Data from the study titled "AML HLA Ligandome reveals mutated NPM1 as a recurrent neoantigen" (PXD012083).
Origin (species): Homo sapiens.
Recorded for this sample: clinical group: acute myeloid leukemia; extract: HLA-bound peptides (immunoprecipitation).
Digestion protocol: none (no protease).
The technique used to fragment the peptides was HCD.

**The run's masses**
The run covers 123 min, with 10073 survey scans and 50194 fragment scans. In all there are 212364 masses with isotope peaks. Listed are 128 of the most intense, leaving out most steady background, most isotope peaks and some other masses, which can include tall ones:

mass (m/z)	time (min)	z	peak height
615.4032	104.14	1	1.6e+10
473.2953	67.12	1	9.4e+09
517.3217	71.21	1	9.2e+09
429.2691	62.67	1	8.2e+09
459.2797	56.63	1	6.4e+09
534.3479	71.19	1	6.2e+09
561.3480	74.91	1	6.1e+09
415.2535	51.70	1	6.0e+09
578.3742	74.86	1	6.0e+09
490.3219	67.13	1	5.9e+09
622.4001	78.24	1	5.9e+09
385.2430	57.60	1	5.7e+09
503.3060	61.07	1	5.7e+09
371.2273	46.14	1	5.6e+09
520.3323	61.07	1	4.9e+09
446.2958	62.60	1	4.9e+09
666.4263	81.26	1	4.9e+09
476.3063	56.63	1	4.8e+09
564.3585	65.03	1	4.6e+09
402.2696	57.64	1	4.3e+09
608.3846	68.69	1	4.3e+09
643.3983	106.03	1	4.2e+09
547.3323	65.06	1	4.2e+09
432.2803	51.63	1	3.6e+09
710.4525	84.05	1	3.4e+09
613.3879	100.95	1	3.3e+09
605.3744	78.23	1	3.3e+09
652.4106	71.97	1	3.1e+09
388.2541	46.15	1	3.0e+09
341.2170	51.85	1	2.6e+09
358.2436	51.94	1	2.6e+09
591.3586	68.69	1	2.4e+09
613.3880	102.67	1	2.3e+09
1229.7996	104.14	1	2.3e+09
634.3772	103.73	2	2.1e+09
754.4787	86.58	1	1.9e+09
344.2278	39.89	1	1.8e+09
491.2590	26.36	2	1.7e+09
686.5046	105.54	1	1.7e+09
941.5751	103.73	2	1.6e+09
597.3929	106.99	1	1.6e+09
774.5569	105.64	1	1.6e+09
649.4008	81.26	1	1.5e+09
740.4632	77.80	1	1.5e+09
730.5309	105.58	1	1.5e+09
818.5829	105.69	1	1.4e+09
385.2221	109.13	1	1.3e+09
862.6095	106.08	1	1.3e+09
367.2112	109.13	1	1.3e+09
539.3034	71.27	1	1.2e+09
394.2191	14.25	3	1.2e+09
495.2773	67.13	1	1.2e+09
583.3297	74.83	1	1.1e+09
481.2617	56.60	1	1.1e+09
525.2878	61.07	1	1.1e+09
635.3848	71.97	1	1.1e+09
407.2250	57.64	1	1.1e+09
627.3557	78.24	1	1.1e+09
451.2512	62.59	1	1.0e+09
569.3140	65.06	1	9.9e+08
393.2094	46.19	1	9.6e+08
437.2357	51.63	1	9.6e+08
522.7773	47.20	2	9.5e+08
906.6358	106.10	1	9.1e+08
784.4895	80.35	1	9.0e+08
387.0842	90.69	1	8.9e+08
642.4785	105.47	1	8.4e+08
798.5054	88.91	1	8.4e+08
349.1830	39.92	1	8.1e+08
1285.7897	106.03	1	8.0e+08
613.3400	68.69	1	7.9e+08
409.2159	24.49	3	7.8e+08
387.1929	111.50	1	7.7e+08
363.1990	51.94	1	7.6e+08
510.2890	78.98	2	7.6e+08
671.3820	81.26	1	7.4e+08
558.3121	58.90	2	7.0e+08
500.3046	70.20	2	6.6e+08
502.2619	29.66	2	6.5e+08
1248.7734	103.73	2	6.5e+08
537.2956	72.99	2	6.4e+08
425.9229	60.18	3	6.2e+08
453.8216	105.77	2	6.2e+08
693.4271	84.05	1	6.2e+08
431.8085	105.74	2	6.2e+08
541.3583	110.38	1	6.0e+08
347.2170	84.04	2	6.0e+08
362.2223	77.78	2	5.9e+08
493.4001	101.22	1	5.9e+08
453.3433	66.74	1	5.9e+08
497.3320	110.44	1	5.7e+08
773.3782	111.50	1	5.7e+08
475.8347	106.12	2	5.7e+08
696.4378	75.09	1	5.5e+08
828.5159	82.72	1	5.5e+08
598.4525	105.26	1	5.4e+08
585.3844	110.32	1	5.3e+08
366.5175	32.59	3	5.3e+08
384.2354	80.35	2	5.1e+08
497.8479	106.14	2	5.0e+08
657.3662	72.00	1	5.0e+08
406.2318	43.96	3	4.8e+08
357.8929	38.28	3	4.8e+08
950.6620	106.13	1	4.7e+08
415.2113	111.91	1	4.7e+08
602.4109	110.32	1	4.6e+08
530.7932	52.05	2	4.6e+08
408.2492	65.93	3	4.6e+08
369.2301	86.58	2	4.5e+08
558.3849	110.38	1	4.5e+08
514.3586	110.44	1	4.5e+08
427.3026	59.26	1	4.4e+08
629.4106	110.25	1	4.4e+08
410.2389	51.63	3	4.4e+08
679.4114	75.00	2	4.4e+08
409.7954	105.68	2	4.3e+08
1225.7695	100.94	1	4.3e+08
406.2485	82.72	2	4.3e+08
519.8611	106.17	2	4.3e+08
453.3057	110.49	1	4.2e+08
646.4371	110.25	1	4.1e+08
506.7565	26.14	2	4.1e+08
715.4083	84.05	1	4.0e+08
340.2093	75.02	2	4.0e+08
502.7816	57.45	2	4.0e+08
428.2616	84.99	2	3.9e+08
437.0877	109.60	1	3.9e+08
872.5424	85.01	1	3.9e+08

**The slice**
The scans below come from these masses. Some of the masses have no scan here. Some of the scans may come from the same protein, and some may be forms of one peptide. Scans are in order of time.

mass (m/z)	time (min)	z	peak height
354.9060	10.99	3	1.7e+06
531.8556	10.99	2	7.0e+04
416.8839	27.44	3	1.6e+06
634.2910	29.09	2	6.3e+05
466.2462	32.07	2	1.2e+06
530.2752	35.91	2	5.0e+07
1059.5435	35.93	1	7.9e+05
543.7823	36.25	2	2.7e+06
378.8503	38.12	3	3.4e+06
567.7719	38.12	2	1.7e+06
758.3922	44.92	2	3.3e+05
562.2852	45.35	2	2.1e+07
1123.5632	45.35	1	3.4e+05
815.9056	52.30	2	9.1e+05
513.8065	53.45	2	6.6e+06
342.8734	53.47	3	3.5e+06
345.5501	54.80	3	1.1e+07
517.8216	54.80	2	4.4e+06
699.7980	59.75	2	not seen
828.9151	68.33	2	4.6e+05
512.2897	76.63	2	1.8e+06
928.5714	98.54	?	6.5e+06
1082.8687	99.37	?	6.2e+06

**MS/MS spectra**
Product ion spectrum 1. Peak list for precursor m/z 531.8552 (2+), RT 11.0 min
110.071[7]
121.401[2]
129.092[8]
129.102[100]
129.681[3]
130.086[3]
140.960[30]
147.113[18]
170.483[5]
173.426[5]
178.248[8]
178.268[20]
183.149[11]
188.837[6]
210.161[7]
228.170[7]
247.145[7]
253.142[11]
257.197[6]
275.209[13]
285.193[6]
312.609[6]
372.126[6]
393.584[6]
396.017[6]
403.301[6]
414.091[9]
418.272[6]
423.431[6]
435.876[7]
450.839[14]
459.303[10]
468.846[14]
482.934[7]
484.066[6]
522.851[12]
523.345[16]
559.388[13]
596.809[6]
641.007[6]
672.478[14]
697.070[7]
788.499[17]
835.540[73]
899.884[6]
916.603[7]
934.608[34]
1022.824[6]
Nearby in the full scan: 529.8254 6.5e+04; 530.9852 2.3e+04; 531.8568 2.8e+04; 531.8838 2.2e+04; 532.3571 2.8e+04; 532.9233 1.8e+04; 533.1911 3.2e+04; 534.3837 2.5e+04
Peptide: KVYLGVKKK
Reliability: firm, 99%
Other candidates: none
Protein: Arf-GAP with Rho-GAP domain, ANK repeat and PH domain-containing protein 1 (ARAP1, Q96P48)
Ions assigned: {"129.102": "y1-H2O", "130.086": "y1-NH3", "147.113": "y1", "210.161": "b2-H2O", "228.170": "b2", "257.197": "y2-H2O", "275.209": "y2", "285.193": "internal GVK", "403.301": "y3", "418.272": "y7++", "459.303": "y8-NH3++", "522.851": "precursor-H2O++", "523.345": "precursor-NH3++", "559.388": "y5", "672.478": "y6", "788.499": "b7", "835.540": "y7", "916.603": "b8", "934.608": "y8"}

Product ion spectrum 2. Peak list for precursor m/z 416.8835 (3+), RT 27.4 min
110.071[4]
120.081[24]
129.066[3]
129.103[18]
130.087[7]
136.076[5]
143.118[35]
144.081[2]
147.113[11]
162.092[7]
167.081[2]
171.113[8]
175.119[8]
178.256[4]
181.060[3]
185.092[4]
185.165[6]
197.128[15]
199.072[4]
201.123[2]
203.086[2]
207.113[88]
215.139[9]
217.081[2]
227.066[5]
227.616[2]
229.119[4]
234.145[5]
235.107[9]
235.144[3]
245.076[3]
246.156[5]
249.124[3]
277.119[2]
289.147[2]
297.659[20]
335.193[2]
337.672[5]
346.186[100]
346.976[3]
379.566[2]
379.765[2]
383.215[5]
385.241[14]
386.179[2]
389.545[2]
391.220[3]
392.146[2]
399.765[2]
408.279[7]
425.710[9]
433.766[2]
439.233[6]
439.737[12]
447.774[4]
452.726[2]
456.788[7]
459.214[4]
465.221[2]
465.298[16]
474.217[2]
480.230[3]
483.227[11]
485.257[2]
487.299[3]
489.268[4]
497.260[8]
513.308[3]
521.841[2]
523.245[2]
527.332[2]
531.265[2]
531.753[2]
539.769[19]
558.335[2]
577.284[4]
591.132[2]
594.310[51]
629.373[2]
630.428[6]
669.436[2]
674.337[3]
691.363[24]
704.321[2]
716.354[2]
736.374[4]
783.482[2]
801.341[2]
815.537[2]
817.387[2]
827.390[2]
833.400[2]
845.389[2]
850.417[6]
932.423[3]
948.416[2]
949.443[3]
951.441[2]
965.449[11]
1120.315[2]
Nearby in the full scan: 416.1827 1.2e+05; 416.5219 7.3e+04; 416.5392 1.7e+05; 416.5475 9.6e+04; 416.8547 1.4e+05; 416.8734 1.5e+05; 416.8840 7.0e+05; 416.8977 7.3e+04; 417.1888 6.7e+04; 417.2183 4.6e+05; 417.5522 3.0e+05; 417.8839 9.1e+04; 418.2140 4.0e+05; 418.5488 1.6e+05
Peptide: AVIDNGRGMTSK
Reliability: firm, 99%
Other candidates: none
Protein: Structural maintenance of chromosomes flexible hinge domain-containing protein 1 (SMCHD1, A6NHR9)
Ions assigned: {"129.103": "y1-H2O", "130.087": "y1-NH3", "143.118": "a2", "147.113": "y1", "171.113": "b2", "234.145": "y2", "335.193": "y3", "425.710": "y8++", "474.217": "y9-H2O++", "483.227": "y9++", "523.245": "y5", "531.265": "y10-NH3++", "539.769": "y10++", "736.374": "y7", "833.400": "y8-NH3", "850.417": "y8", "948.416": "y9-NH3", "965.449": "y9"}

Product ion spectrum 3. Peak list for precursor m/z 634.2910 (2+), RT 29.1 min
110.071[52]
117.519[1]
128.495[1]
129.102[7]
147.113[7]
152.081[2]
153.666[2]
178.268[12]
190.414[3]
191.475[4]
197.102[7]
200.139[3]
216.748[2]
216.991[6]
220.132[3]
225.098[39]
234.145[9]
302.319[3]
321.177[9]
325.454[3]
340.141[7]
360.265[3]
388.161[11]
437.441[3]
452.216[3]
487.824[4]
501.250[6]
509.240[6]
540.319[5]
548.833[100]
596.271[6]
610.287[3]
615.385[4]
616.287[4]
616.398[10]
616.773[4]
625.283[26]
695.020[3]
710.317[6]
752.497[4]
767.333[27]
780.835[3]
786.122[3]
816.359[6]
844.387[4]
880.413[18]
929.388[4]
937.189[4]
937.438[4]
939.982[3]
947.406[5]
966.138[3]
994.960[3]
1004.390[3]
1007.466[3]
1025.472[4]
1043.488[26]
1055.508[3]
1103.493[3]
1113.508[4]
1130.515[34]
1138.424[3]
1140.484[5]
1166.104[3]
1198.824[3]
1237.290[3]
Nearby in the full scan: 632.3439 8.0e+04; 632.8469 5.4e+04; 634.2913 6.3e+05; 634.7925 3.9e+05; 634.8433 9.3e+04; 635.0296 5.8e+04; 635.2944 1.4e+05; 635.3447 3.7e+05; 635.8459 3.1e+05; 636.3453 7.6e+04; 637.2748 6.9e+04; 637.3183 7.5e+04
Peptide: HSYIGNSGMSSK
Reliability: firm, 99%
Other candidates: none
Protein: Membrane-spanning 4-domains subfamily A member 6A (MS4A6A, Q9H2W1)
Ions assigned: {"110.071": "H immonium", "129.102": "y1-H2O", "147.113": "y1", "197.102": "a2", "225.098": "b2", "234.145": "y2", "321.177": "y3", "388.161": "b3", "452.216": "y4", "501.250": "b4", "509.240": "y5", "596.271": "y6", "625.283": "precursor-H2O++", "710.317": "y7", "767.333": "y8", "816.359": "b8", "880.413": "y9", "929.388": "b9-H2O", "947.406": "b9", "1025.472": "y10-H2O", "1043.488": "y10", "1130.515": "y11"}

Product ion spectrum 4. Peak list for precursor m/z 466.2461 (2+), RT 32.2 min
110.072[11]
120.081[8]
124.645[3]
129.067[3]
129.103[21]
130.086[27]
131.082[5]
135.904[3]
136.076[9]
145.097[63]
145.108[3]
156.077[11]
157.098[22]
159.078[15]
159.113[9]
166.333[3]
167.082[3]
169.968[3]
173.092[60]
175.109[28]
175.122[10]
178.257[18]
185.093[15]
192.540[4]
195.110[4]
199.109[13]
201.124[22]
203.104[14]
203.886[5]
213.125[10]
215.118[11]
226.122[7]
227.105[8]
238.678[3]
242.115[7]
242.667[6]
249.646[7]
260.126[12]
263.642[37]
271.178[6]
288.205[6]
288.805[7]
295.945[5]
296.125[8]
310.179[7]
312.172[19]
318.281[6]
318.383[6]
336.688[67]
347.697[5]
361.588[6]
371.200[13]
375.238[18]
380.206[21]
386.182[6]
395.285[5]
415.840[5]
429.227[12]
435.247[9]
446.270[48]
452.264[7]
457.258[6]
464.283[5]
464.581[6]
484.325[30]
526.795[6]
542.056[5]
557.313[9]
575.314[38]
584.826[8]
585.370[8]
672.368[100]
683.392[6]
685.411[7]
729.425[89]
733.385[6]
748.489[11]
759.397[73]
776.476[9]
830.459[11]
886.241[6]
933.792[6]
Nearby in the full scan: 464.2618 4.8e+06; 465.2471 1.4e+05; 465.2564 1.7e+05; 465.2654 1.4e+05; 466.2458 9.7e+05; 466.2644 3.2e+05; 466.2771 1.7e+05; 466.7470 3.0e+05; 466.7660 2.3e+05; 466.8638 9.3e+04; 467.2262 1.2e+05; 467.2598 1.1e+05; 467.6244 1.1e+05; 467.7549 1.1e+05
Peptide: TASPEASLR
Reliability: firm, 99%
Other candidates: none
Protein: Zinc finger and BTB domain-containing protein 40 (ZBTB40, Q9NUA8)
Ions assigned: {"131.082": "internal AS-CO", "145.097": "a2", "157.098": "internal SP-CO", "159.078": "internal AS", "167.082": "internal SP-H2O", "173.092": "b2", "175.122": "y1", "185.093": "internal SP", "199.109": "internal PE-CO", "201.124": "internal SL", "227.105": "internal PE", "242.115": "b3-H2O", "260.126": "b3", "271.178": "y2-NH3", "288.205": "y2", "336.688": "y6++", "371.200": "y7-H2O++", "375.238": "y3", "380.206": "y7++", "446.270": "y4", "557.313": "y5-H2O", "575.314": "y5", "672.368": "y6", "759.397": "y7"}

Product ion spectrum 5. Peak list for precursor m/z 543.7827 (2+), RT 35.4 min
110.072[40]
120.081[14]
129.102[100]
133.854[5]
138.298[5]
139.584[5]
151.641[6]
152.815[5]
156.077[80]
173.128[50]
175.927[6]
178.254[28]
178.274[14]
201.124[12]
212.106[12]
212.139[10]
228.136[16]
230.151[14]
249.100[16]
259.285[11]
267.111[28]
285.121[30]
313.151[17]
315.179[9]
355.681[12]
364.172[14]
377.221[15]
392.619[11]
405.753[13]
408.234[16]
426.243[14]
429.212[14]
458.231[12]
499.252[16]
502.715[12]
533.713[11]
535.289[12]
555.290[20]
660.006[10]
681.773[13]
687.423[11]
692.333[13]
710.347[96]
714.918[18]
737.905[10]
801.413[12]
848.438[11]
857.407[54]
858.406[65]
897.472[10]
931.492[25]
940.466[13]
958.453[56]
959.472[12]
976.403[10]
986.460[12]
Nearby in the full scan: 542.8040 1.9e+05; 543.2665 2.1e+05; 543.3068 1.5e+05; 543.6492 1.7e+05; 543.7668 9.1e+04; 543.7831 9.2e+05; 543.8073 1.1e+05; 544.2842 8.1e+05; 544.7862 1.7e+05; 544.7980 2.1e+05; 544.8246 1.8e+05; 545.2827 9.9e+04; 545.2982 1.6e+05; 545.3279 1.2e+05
Peptide: KTFPNTIEH
Reliability: firm, 99%
Other candidates: none
Protein: Zinc finger and BTB domain-containing protein 40 (ZBTB40, Q9NUA8)
Ions assigned: {"110.072": "H immonium", "120.081": "F immonium", "156.077": "y1", "212.139": "b2-H2O", "230.151": "b2", "267.111": "y2-H2O", "285.121": "y2", "313.151": "internal PNT", "355.681": "y6++", "377.221": "b3", "429.212": "y7++", "499.252": "y4", "692.333": "y6-H2O", "710.347": "y6", "857.407": "y7", "931.492": "b8", "940.466": "y8-H2O", "958.453": "y8"}

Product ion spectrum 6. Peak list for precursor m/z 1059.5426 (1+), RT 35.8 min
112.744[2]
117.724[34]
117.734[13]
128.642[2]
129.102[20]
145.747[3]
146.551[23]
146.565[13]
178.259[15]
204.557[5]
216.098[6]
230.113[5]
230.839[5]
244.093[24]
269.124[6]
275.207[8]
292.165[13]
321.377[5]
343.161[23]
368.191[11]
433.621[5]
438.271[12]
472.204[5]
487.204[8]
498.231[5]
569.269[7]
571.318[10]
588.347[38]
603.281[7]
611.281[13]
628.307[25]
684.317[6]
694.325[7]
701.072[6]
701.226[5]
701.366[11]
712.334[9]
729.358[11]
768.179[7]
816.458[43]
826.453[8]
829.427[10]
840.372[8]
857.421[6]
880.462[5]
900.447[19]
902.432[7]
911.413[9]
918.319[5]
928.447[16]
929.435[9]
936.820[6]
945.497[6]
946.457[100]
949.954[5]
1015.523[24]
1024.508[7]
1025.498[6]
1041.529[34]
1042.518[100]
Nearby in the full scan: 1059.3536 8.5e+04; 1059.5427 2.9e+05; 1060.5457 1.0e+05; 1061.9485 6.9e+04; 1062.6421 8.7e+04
Peptide: NEVERTQAL
Reliability: firm, 99%
Other candidates: none
Protein: Rapamycin-insensitive companion of mTOR (RICTOR, Q6R327)
Ions assigned: {"216.098": "a2", "230.113": "internal TQ", "244.093": "b2", "343.161": "b3", "472.204": "b4", "571.318": "y5-NH3", "588.347": "y5", "611.281": "b5-NH3", "628.307": "b5", "712.334": "b6-NH3", "729.358": "b6", "816.458": "y7", "911.413": "b8-NH3", "928.447": "b8", "945.497": "y8", "1041.529": "precursor-H2O", "1042.518": "precursor-NH3"}

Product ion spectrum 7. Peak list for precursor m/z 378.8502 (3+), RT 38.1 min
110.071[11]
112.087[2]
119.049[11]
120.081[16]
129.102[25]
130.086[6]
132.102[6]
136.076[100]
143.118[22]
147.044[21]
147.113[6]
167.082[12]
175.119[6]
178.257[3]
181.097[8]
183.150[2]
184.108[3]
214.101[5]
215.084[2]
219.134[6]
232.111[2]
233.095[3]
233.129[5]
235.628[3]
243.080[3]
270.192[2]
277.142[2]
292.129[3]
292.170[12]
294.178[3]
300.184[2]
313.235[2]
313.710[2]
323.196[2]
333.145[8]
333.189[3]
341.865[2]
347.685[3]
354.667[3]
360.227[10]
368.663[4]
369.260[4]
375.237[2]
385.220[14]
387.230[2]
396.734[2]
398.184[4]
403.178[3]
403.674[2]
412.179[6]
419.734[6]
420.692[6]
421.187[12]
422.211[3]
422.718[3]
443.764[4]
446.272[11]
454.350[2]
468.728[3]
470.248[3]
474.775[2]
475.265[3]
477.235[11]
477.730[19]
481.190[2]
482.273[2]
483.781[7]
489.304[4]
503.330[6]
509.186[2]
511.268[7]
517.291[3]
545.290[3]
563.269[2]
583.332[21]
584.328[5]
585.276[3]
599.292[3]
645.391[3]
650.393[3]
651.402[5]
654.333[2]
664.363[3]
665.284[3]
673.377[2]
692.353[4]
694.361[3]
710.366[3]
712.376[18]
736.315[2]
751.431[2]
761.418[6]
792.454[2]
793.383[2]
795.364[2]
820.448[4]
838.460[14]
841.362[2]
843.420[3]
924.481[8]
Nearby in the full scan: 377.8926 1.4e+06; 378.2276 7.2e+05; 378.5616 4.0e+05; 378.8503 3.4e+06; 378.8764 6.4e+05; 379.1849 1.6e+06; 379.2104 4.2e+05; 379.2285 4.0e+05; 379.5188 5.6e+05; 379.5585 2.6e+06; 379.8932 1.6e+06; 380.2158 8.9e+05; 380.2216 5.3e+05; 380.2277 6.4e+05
Peptide: YQMEHRASL
Reliability: firm, 99%
Other candidates: none
Protein: NCK-interacting protein with SH3 domain (NCKIPSD, Q9NZQ3)
Ions assigned: {"110.071": "H immonium", "112.087": "R-NH3 immonium", "132.102": "y1", "136.076": "Y immonium", "219.134": "y2", "292.129": "b2", "292.170": "y5++", "347.685": "y6-H2O++", "422.211": "y7++", "446.272": "y4", "477.235": "y8-H2O++", "477.730": "y8-NH3++", "583.332": "y5", "694.361": "y6-H2O", "712.376": "y6", "843.420": "y7"}

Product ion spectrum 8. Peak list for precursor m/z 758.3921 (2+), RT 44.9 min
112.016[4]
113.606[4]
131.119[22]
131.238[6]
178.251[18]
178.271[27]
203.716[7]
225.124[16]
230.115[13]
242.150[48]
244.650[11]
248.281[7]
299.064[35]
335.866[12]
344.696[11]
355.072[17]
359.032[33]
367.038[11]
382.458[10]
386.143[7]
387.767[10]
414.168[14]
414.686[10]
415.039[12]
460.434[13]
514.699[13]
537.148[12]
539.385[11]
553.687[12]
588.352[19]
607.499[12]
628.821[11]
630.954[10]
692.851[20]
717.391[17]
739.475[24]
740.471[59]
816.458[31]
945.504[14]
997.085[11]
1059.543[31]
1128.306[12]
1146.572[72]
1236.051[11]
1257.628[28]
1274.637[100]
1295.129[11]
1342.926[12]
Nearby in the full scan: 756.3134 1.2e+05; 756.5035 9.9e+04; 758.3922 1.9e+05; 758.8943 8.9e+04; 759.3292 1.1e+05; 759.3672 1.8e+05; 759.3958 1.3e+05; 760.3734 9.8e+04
Relative to scan 6, this peptide measures about 456.23 Da heavier. The peaks in common include that scan's y5, y7 and y8.
Peptide: IQQSNEVERTQAL
Reliability: firm, 99%
Other candidates: none
Protein: Rapamycin-insensitive companion of mTOR (RICTOR, Q6R327)
Ions assigned: {"225.124": "b2-NH3", "230.115": "internal TQ", "242.150": "b2", "588.352": "y5", "628.821": "y11-H2O++", "692.851": "b12++", "717.391": "y6", "816.458": "y7", "945.504": "y8", "1059.543": "y9", "1146.572": "y10", "1257.628": "y11-NH3", "1274.637": "y11"}

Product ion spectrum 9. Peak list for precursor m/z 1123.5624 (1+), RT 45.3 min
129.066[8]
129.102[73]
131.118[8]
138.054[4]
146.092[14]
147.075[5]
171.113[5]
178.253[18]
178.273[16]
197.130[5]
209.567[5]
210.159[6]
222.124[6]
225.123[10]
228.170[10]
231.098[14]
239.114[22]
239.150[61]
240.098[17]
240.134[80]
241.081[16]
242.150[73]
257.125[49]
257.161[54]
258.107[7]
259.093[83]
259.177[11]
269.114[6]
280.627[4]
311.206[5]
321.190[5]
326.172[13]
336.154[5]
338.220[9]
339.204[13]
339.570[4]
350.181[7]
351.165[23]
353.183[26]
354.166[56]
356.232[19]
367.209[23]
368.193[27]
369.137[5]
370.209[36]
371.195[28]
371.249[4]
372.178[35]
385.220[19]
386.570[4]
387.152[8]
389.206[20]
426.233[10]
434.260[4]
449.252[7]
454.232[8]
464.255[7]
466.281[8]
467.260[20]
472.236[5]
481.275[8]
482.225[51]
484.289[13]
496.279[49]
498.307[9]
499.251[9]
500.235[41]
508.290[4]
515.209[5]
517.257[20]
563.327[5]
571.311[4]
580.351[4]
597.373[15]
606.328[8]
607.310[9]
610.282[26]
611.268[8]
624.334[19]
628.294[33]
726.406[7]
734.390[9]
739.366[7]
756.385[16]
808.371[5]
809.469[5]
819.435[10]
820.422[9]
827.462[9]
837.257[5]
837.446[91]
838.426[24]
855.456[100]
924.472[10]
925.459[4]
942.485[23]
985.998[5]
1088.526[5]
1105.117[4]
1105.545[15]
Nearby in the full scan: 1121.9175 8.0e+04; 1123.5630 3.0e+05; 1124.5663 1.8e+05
Peptide: EELQQKVSY
Reliability: firm, 99%
Other candidates: none
Protein: Signal transducer and activator of transcription 3 (STAT3, P40763)
Ions assigned: {"231.098": "a2", "259.093": "b2", "269.114": "y2", "353.183": "internal ELQ-H2O", "356.232": "internal QKV", "370.209": "internal LQQ", "371.195": "internal ELQ", "372.178": "b3", "385.220": "internal QQK", "482.225": "b4-H2O", "484.289": "internal QQKV", "496.279": "y4", "498.307": "internal LQQK", "499.251": "internal ELQQ", "500.235": "b4", "606.328": "y5-H2O", "607.310": "y5-NH3", "610.282": "b5-H2O", "611.268": "b5-NH3", "624.334": "y5", "628.294": "b5", "734.390": "y6-H2O", "739.366": "b6-NH3", "756.385": "b6", "827.462": "a7", "837.446": "b7-H2O", "838.426": "b7-NH3", "855.456": "b7", "924.472": "b8-H2O", "925.459": "b8-NH3", "942.485": "b8", "1105.545": "precursor-H2O"}

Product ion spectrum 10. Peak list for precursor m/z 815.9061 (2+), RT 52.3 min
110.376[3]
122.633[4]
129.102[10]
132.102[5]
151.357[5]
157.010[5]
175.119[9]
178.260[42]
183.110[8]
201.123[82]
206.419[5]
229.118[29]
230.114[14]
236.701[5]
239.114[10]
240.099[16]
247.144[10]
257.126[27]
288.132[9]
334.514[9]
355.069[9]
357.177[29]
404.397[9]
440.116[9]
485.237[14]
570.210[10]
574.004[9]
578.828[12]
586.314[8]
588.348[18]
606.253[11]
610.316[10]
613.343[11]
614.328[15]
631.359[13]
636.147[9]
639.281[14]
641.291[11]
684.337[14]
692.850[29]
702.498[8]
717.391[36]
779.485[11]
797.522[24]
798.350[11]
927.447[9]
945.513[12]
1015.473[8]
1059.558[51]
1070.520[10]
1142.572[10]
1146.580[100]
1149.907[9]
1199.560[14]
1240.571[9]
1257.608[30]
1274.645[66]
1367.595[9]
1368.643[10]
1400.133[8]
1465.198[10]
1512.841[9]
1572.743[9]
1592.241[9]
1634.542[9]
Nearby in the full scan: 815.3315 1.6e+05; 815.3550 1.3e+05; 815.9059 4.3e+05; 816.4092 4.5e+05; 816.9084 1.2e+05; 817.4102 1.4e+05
Against scan 8, this peptide measures about 115.03 Da heavier. Shared peaks include scan 8's y5, y6, y8, y9, y10 and y11. Moved by the same mass: scan 8's b2 to 357.177 (b3 here).
Peptide: DIQQSNEVERTQAL
Reliability: firm, 99%
Other candidates: none
Protein: Rapamycin-insensitive companion of mTOR (RICTOR, Q6R327)
Ions assigned: {"132.102": "y1", "201.123": "a2", "229.118": "b2", "230.114": "internal TQ", "257.126": "internal QQ", "357.177": "b3", "485.237": "b4", "588.348": "y5", "692.850": "y12-H2O++", "717.391": "y6", "945.513": "y8", "1059.558": "y9", "1146.580": "y10", "1199.560": "b10", "1257.608": "y11-NH3", "1274.645": "y11"}

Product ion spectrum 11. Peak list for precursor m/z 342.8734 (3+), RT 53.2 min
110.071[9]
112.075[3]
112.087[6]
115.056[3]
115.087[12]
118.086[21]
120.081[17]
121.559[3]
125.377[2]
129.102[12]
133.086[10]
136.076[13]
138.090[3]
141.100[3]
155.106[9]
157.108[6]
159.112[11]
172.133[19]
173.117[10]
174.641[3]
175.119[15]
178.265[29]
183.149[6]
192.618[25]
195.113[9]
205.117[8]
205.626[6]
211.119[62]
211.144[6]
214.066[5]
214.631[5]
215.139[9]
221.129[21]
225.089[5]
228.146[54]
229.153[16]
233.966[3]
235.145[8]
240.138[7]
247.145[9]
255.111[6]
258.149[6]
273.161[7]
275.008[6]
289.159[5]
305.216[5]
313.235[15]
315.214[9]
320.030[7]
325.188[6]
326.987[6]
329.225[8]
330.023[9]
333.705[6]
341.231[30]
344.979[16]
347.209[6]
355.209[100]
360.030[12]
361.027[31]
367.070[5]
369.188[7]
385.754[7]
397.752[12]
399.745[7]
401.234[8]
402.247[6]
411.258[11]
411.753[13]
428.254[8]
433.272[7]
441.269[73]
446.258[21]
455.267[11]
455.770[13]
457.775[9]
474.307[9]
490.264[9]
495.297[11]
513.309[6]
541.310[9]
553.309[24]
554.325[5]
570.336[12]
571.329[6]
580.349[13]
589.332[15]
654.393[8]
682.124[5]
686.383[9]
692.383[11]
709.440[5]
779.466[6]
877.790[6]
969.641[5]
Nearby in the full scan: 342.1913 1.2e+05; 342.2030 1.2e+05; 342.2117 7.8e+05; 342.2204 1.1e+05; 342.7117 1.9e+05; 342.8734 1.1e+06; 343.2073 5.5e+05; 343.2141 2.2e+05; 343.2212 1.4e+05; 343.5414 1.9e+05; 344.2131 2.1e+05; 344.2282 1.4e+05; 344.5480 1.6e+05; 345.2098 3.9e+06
Peptide: ARLPDRLSV
Reliability: firm, 99%
Other candidates: none
Protein: Structural maintenance of chromosomes flexible hinge domain-containing protein 1 (SMCHD1, A6NHR9)
Ions assigned: {"112.087": "R-NH3 immonium", "118.086": "y1", "205.117": "y2", "211.119": "b2-NH3", "228.146": "b2", "313.235": "a3", "341.231": "b3", "355.209": "b6++", "369.188": "internal PDR", "411.753": "b7++", "446.258": "b8-H2O++", "455.267": "b8++", "474.307": "y4", "553.309": "b5", "589.332": "y5", "686.383": "y6", "692.383": "b6-NH3"}

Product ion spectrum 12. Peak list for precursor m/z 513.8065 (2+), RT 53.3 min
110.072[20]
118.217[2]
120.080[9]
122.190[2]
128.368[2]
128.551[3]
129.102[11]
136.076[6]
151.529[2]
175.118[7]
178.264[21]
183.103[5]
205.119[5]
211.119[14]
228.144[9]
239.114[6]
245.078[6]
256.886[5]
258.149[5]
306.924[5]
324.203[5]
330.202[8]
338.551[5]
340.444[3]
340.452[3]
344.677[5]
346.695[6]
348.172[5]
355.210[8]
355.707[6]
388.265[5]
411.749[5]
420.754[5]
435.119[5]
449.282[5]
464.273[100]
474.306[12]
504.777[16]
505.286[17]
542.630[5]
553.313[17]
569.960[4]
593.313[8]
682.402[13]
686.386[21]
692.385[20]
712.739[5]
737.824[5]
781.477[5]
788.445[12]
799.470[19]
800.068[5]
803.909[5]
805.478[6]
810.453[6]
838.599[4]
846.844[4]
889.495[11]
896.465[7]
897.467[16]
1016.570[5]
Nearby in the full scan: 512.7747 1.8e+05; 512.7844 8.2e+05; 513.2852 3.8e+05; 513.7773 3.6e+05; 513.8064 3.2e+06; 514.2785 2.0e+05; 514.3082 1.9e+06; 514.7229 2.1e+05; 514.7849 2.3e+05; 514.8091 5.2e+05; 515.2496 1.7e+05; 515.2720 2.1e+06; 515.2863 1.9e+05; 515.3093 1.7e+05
Same neutral mass as scan 11, in a different charge state and at about the same time. Shared peaks include scan 11's b2, b5, b6++, b7++, y2, y4 and y6.
Peptide: ARLPDRLSV
Reliability: firm, 99%
Other candidates: none
Protein: Structural maintenance of chromosomes flexible hinge domain-containing protein 1 (SMCHD1, A6NHR9)
Ions assigned: {"205.119": "y2", "211.119": "b2-NH3", "228.144": "b2", "324.203": "b3-NH3", "346.695": "b6-NH3++", "355.210": "b6++", "411.749": "b7++", "474.306": "y4", "553.313": "b5", "686.386": "y6", "692.385": "b6-NH3", "799.470": "y7", "805.478": "b7-NH3"}

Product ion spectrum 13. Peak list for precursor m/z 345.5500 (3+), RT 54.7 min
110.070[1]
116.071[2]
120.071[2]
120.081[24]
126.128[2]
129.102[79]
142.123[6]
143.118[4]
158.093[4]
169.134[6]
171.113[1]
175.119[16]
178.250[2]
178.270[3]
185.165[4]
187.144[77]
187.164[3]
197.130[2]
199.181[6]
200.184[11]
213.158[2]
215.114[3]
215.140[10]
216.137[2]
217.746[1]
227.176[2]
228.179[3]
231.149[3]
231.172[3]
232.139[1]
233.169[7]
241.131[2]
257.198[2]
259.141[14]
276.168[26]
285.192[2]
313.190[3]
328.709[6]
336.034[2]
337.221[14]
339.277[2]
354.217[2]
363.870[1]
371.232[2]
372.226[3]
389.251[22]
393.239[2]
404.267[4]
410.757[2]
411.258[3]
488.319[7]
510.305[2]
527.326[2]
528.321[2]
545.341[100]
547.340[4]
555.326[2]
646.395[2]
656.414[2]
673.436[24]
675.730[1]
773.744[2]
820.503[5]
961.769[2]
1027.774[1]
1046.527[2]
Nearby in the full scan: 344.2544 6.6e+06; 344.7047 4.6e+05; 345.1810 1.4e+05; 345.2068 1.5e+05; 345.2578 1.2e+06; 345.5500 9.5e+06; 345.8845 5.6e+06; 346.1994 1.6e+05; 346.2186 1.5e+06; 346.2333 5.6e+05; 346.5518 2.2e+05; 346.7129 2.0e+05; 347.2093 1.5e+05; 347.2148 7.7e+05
Peptide: TLFKGVITR
Reliability: firm, 99%
Other candidates: none
Protein: Structural maintenance of chromosomes flexible hinge domain-containing protein 1 (SMCHD1, A6NHR9)
Ions assigned: {"120.081": "F immonium", "158.093": "y1-NH3", "175.119": "y1", "187.144": "a2", "197.130": "b2-H2O", "215.140": "b2", "259.141": "y2-NH3", "276.168": "y2", "285.192": "internal KGV", "328.709": "y6-NH3++", "337.221": "y6++", "371.232": "internal GVIT", "372.226": "y3-NH3", "389.251": "y3", "410.757": "y7++", "488.319": "y4", "527.326": "y5-H2O", "545.341": "y5", "646.395": "b6", "656.414": "y6-NH3", "673.436": "y6", "820.503": "y7"}

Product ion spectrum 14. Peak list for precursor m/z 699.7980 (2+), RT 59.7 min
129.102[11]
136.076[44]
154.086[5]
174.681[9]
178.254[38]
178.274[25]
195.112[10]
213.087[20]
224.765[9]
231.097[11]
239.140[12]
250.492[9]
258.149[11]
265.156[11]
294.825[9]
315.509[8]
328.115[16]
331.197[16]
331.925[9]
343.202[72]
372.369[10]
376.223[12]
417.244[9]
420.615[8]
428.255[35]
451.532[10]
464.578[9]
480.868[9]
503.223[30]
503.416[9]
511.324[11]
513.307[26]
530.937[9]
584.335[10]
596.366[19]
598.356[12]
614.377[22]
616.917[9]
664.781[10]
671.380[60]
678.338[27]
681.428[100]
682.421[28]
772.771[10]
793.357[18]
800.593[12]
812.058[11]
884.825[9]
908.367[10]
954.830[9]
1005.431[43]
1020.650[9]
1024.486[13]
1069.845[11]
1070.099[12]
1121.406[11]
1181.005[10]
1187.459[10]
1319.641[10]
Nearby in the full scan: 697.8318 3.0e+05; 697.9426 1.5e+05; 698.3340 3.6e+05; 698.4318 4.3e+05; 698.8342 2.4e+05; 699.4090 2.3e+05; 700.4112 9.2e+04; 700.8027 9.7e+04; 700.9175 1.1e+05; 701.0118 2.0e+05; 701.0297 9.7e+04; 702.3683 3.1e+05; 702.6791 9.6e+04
Peptide: ETYPDDPCFPSK
Reliability: firm, 99%
Other candidates: none
Protein: Structural maintenance of chromosomes flexible hinge domain-containing protein 1 (SMCHD1, A6NHR9)
Ions assigned: {"129.102": "y1-H2O", "136.076": "Y immonium", "213.087": "b2-H2O", "231.097": "b2", "328.115": "internal PDD", "331.197": "y3", "503.223": "y9++", "678.338": "y6", "793.357": "y7", "908.367": "y8", "1005.431": "y9"}

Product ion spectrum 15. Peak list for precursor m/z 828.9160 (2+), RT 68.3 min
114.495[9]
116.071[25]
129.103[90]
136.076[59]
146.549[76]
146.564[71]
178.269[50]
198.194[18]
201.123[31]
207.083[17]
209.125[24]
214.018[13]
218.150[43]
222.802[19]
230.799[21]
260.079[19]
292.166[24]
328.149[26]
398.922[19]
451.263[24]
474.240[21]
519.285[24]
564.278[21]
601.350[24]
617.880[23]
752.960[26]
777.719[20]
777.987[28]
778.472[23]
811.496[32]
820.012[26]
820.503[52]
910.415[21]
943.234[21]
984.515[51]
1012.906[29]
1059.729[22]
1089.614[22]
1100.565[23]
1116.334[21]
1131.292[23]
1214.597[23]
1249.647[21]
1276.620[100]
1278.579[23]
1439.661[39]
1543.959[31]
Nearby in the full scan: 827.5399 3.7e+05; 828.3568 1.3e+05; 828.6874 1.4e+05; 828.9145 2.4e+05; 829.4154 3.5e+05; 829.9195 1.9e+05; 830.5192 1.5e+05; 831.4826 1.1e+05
Peptide: no reliable match

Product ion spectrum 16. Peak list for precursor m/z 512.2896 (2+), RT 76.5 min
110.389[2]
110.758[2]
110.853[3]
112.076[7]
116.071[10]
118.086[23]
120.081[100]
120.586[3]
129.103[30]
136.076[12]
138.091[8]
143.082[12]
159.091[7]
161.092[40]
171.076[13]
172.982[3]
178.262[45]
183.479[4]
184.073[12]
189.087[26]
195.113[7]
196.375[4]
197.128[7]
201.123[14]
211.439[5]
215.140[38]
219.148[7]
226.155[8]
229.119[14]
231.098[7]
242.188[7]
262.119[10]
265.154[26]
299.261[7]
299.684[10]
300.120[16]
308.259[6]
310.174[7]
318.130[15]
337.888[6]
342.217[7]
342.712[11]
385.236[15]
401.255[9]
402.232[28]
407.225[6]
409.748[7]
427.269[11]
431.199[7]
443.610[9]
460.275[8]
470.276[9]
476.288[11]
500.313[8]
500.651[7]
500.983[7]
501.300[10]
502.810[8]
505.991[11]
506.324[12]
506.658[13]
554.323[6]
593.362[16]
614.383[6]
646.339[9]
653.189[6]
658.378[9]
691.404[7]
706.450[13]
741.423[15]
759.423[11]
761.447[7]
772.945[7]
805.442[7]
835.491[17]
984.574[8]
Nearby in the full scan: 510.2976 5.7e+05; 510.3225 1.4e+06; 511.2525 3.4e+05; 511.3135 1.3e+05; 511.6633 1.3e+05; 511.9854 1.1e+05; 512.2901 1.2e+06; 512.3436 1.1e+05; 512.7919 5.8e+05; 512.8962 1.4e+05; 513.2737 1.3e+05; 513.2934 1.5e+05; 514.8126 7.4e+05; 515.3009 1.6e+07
Peptide: TSEIKSLFV
Reliability: good, 95%
Other candidates: none
Protein: Ubiquitin conjugation factor E4 A (UBE4A, Q14139)
Ions assigned: {"118.086": "y1", "120.081": "F immonium", "161.092": "a2", "171.076": "b2-H2O", "189.087": "b2", "265.154": "y2", "300.120": "b3-H2O", "318.130": "b3", "476.288": "internal KSLF", "593.362": "y5", "646.339": "b6", "706.450": "y6", "759.423": "b7", "835.491": "y7"}

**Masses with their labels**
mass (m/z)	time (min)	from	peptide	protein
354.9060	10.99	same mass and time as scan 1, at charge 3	KVYLGVKKK	ARAP1
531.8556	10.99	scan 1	KVYLGVKKK	ARAP1
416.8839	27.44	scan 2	AVIDNGRGMTSK	SMCHD1
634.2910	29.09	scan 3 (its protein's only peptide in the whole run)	HSYIGNSGMSSK	MS4A6A (rests on one peptide)
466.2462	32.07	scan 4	TASPEASLR	ZBTB40
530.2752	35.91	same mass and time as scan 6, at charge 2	NEVERTQAL	RICTOR
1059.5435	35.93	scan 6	NEVERTQAL	RICTOR
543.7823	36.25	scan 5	KTFPNTIEH	ZBTB40
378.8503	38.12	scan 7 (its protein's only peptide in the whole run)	YQMEHRASL	NCKIPSD (rests on one peptide)
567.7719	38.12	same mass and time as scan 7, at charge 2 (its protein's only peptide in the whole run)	YQMEHRASL	NCKIPSD (rests on one peptide)
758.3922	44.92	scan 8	IQQSNEVERTQAL	RICTOR
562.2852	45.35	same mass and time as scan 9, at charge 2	EELQQKVSY	STAT3
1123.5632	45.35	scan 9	EELQQKVSY	STAT3
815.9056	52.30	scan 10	DIQQSNEVERTQAL	RICTOR
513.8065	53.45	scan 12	ARLPDRLSV	SMCHD1
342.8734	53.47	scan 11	ARLPDRLSV	SMCHD1
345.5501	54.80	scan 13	TLFKGVITR	SMCHD1
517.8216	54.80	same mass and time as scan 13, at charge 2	TLFKGVITR	SMCHD1
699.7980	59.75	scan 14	ETYPDDPCFPSK	SMCHD1
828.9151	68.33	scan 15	unknown	-
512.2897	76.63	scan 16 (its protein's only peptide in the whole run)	TSEIKSLFV	UBE4A (rests on one peptide)
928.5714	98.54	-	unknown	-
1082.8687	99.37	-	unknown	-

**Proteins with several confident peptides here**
- Scans 2, 11, 12, 13 and 14: 4 peptides of Structural maintenance of chromosomes flexible hinge domain-containing protein 1 (SMCHD1, A6NHR9). These scans cover residues 181-192, 437-448, 577-585 and 687-695 of its 2005 residues.
- Scans 4 and 5: 2 peptides of Zinc finger and BTB domain-containing protein 40 (ZBTB40, Q9NUA8). These scans cover residues 619-627 and 1053-1061 of its 1239 residues.
- Scans 6, 8 and 10: 3 peptides of Rapamycin-insensitive companion of mTOR (RICTOR, Q6R327). These scans cover residues 134-147 of its 1708 residues.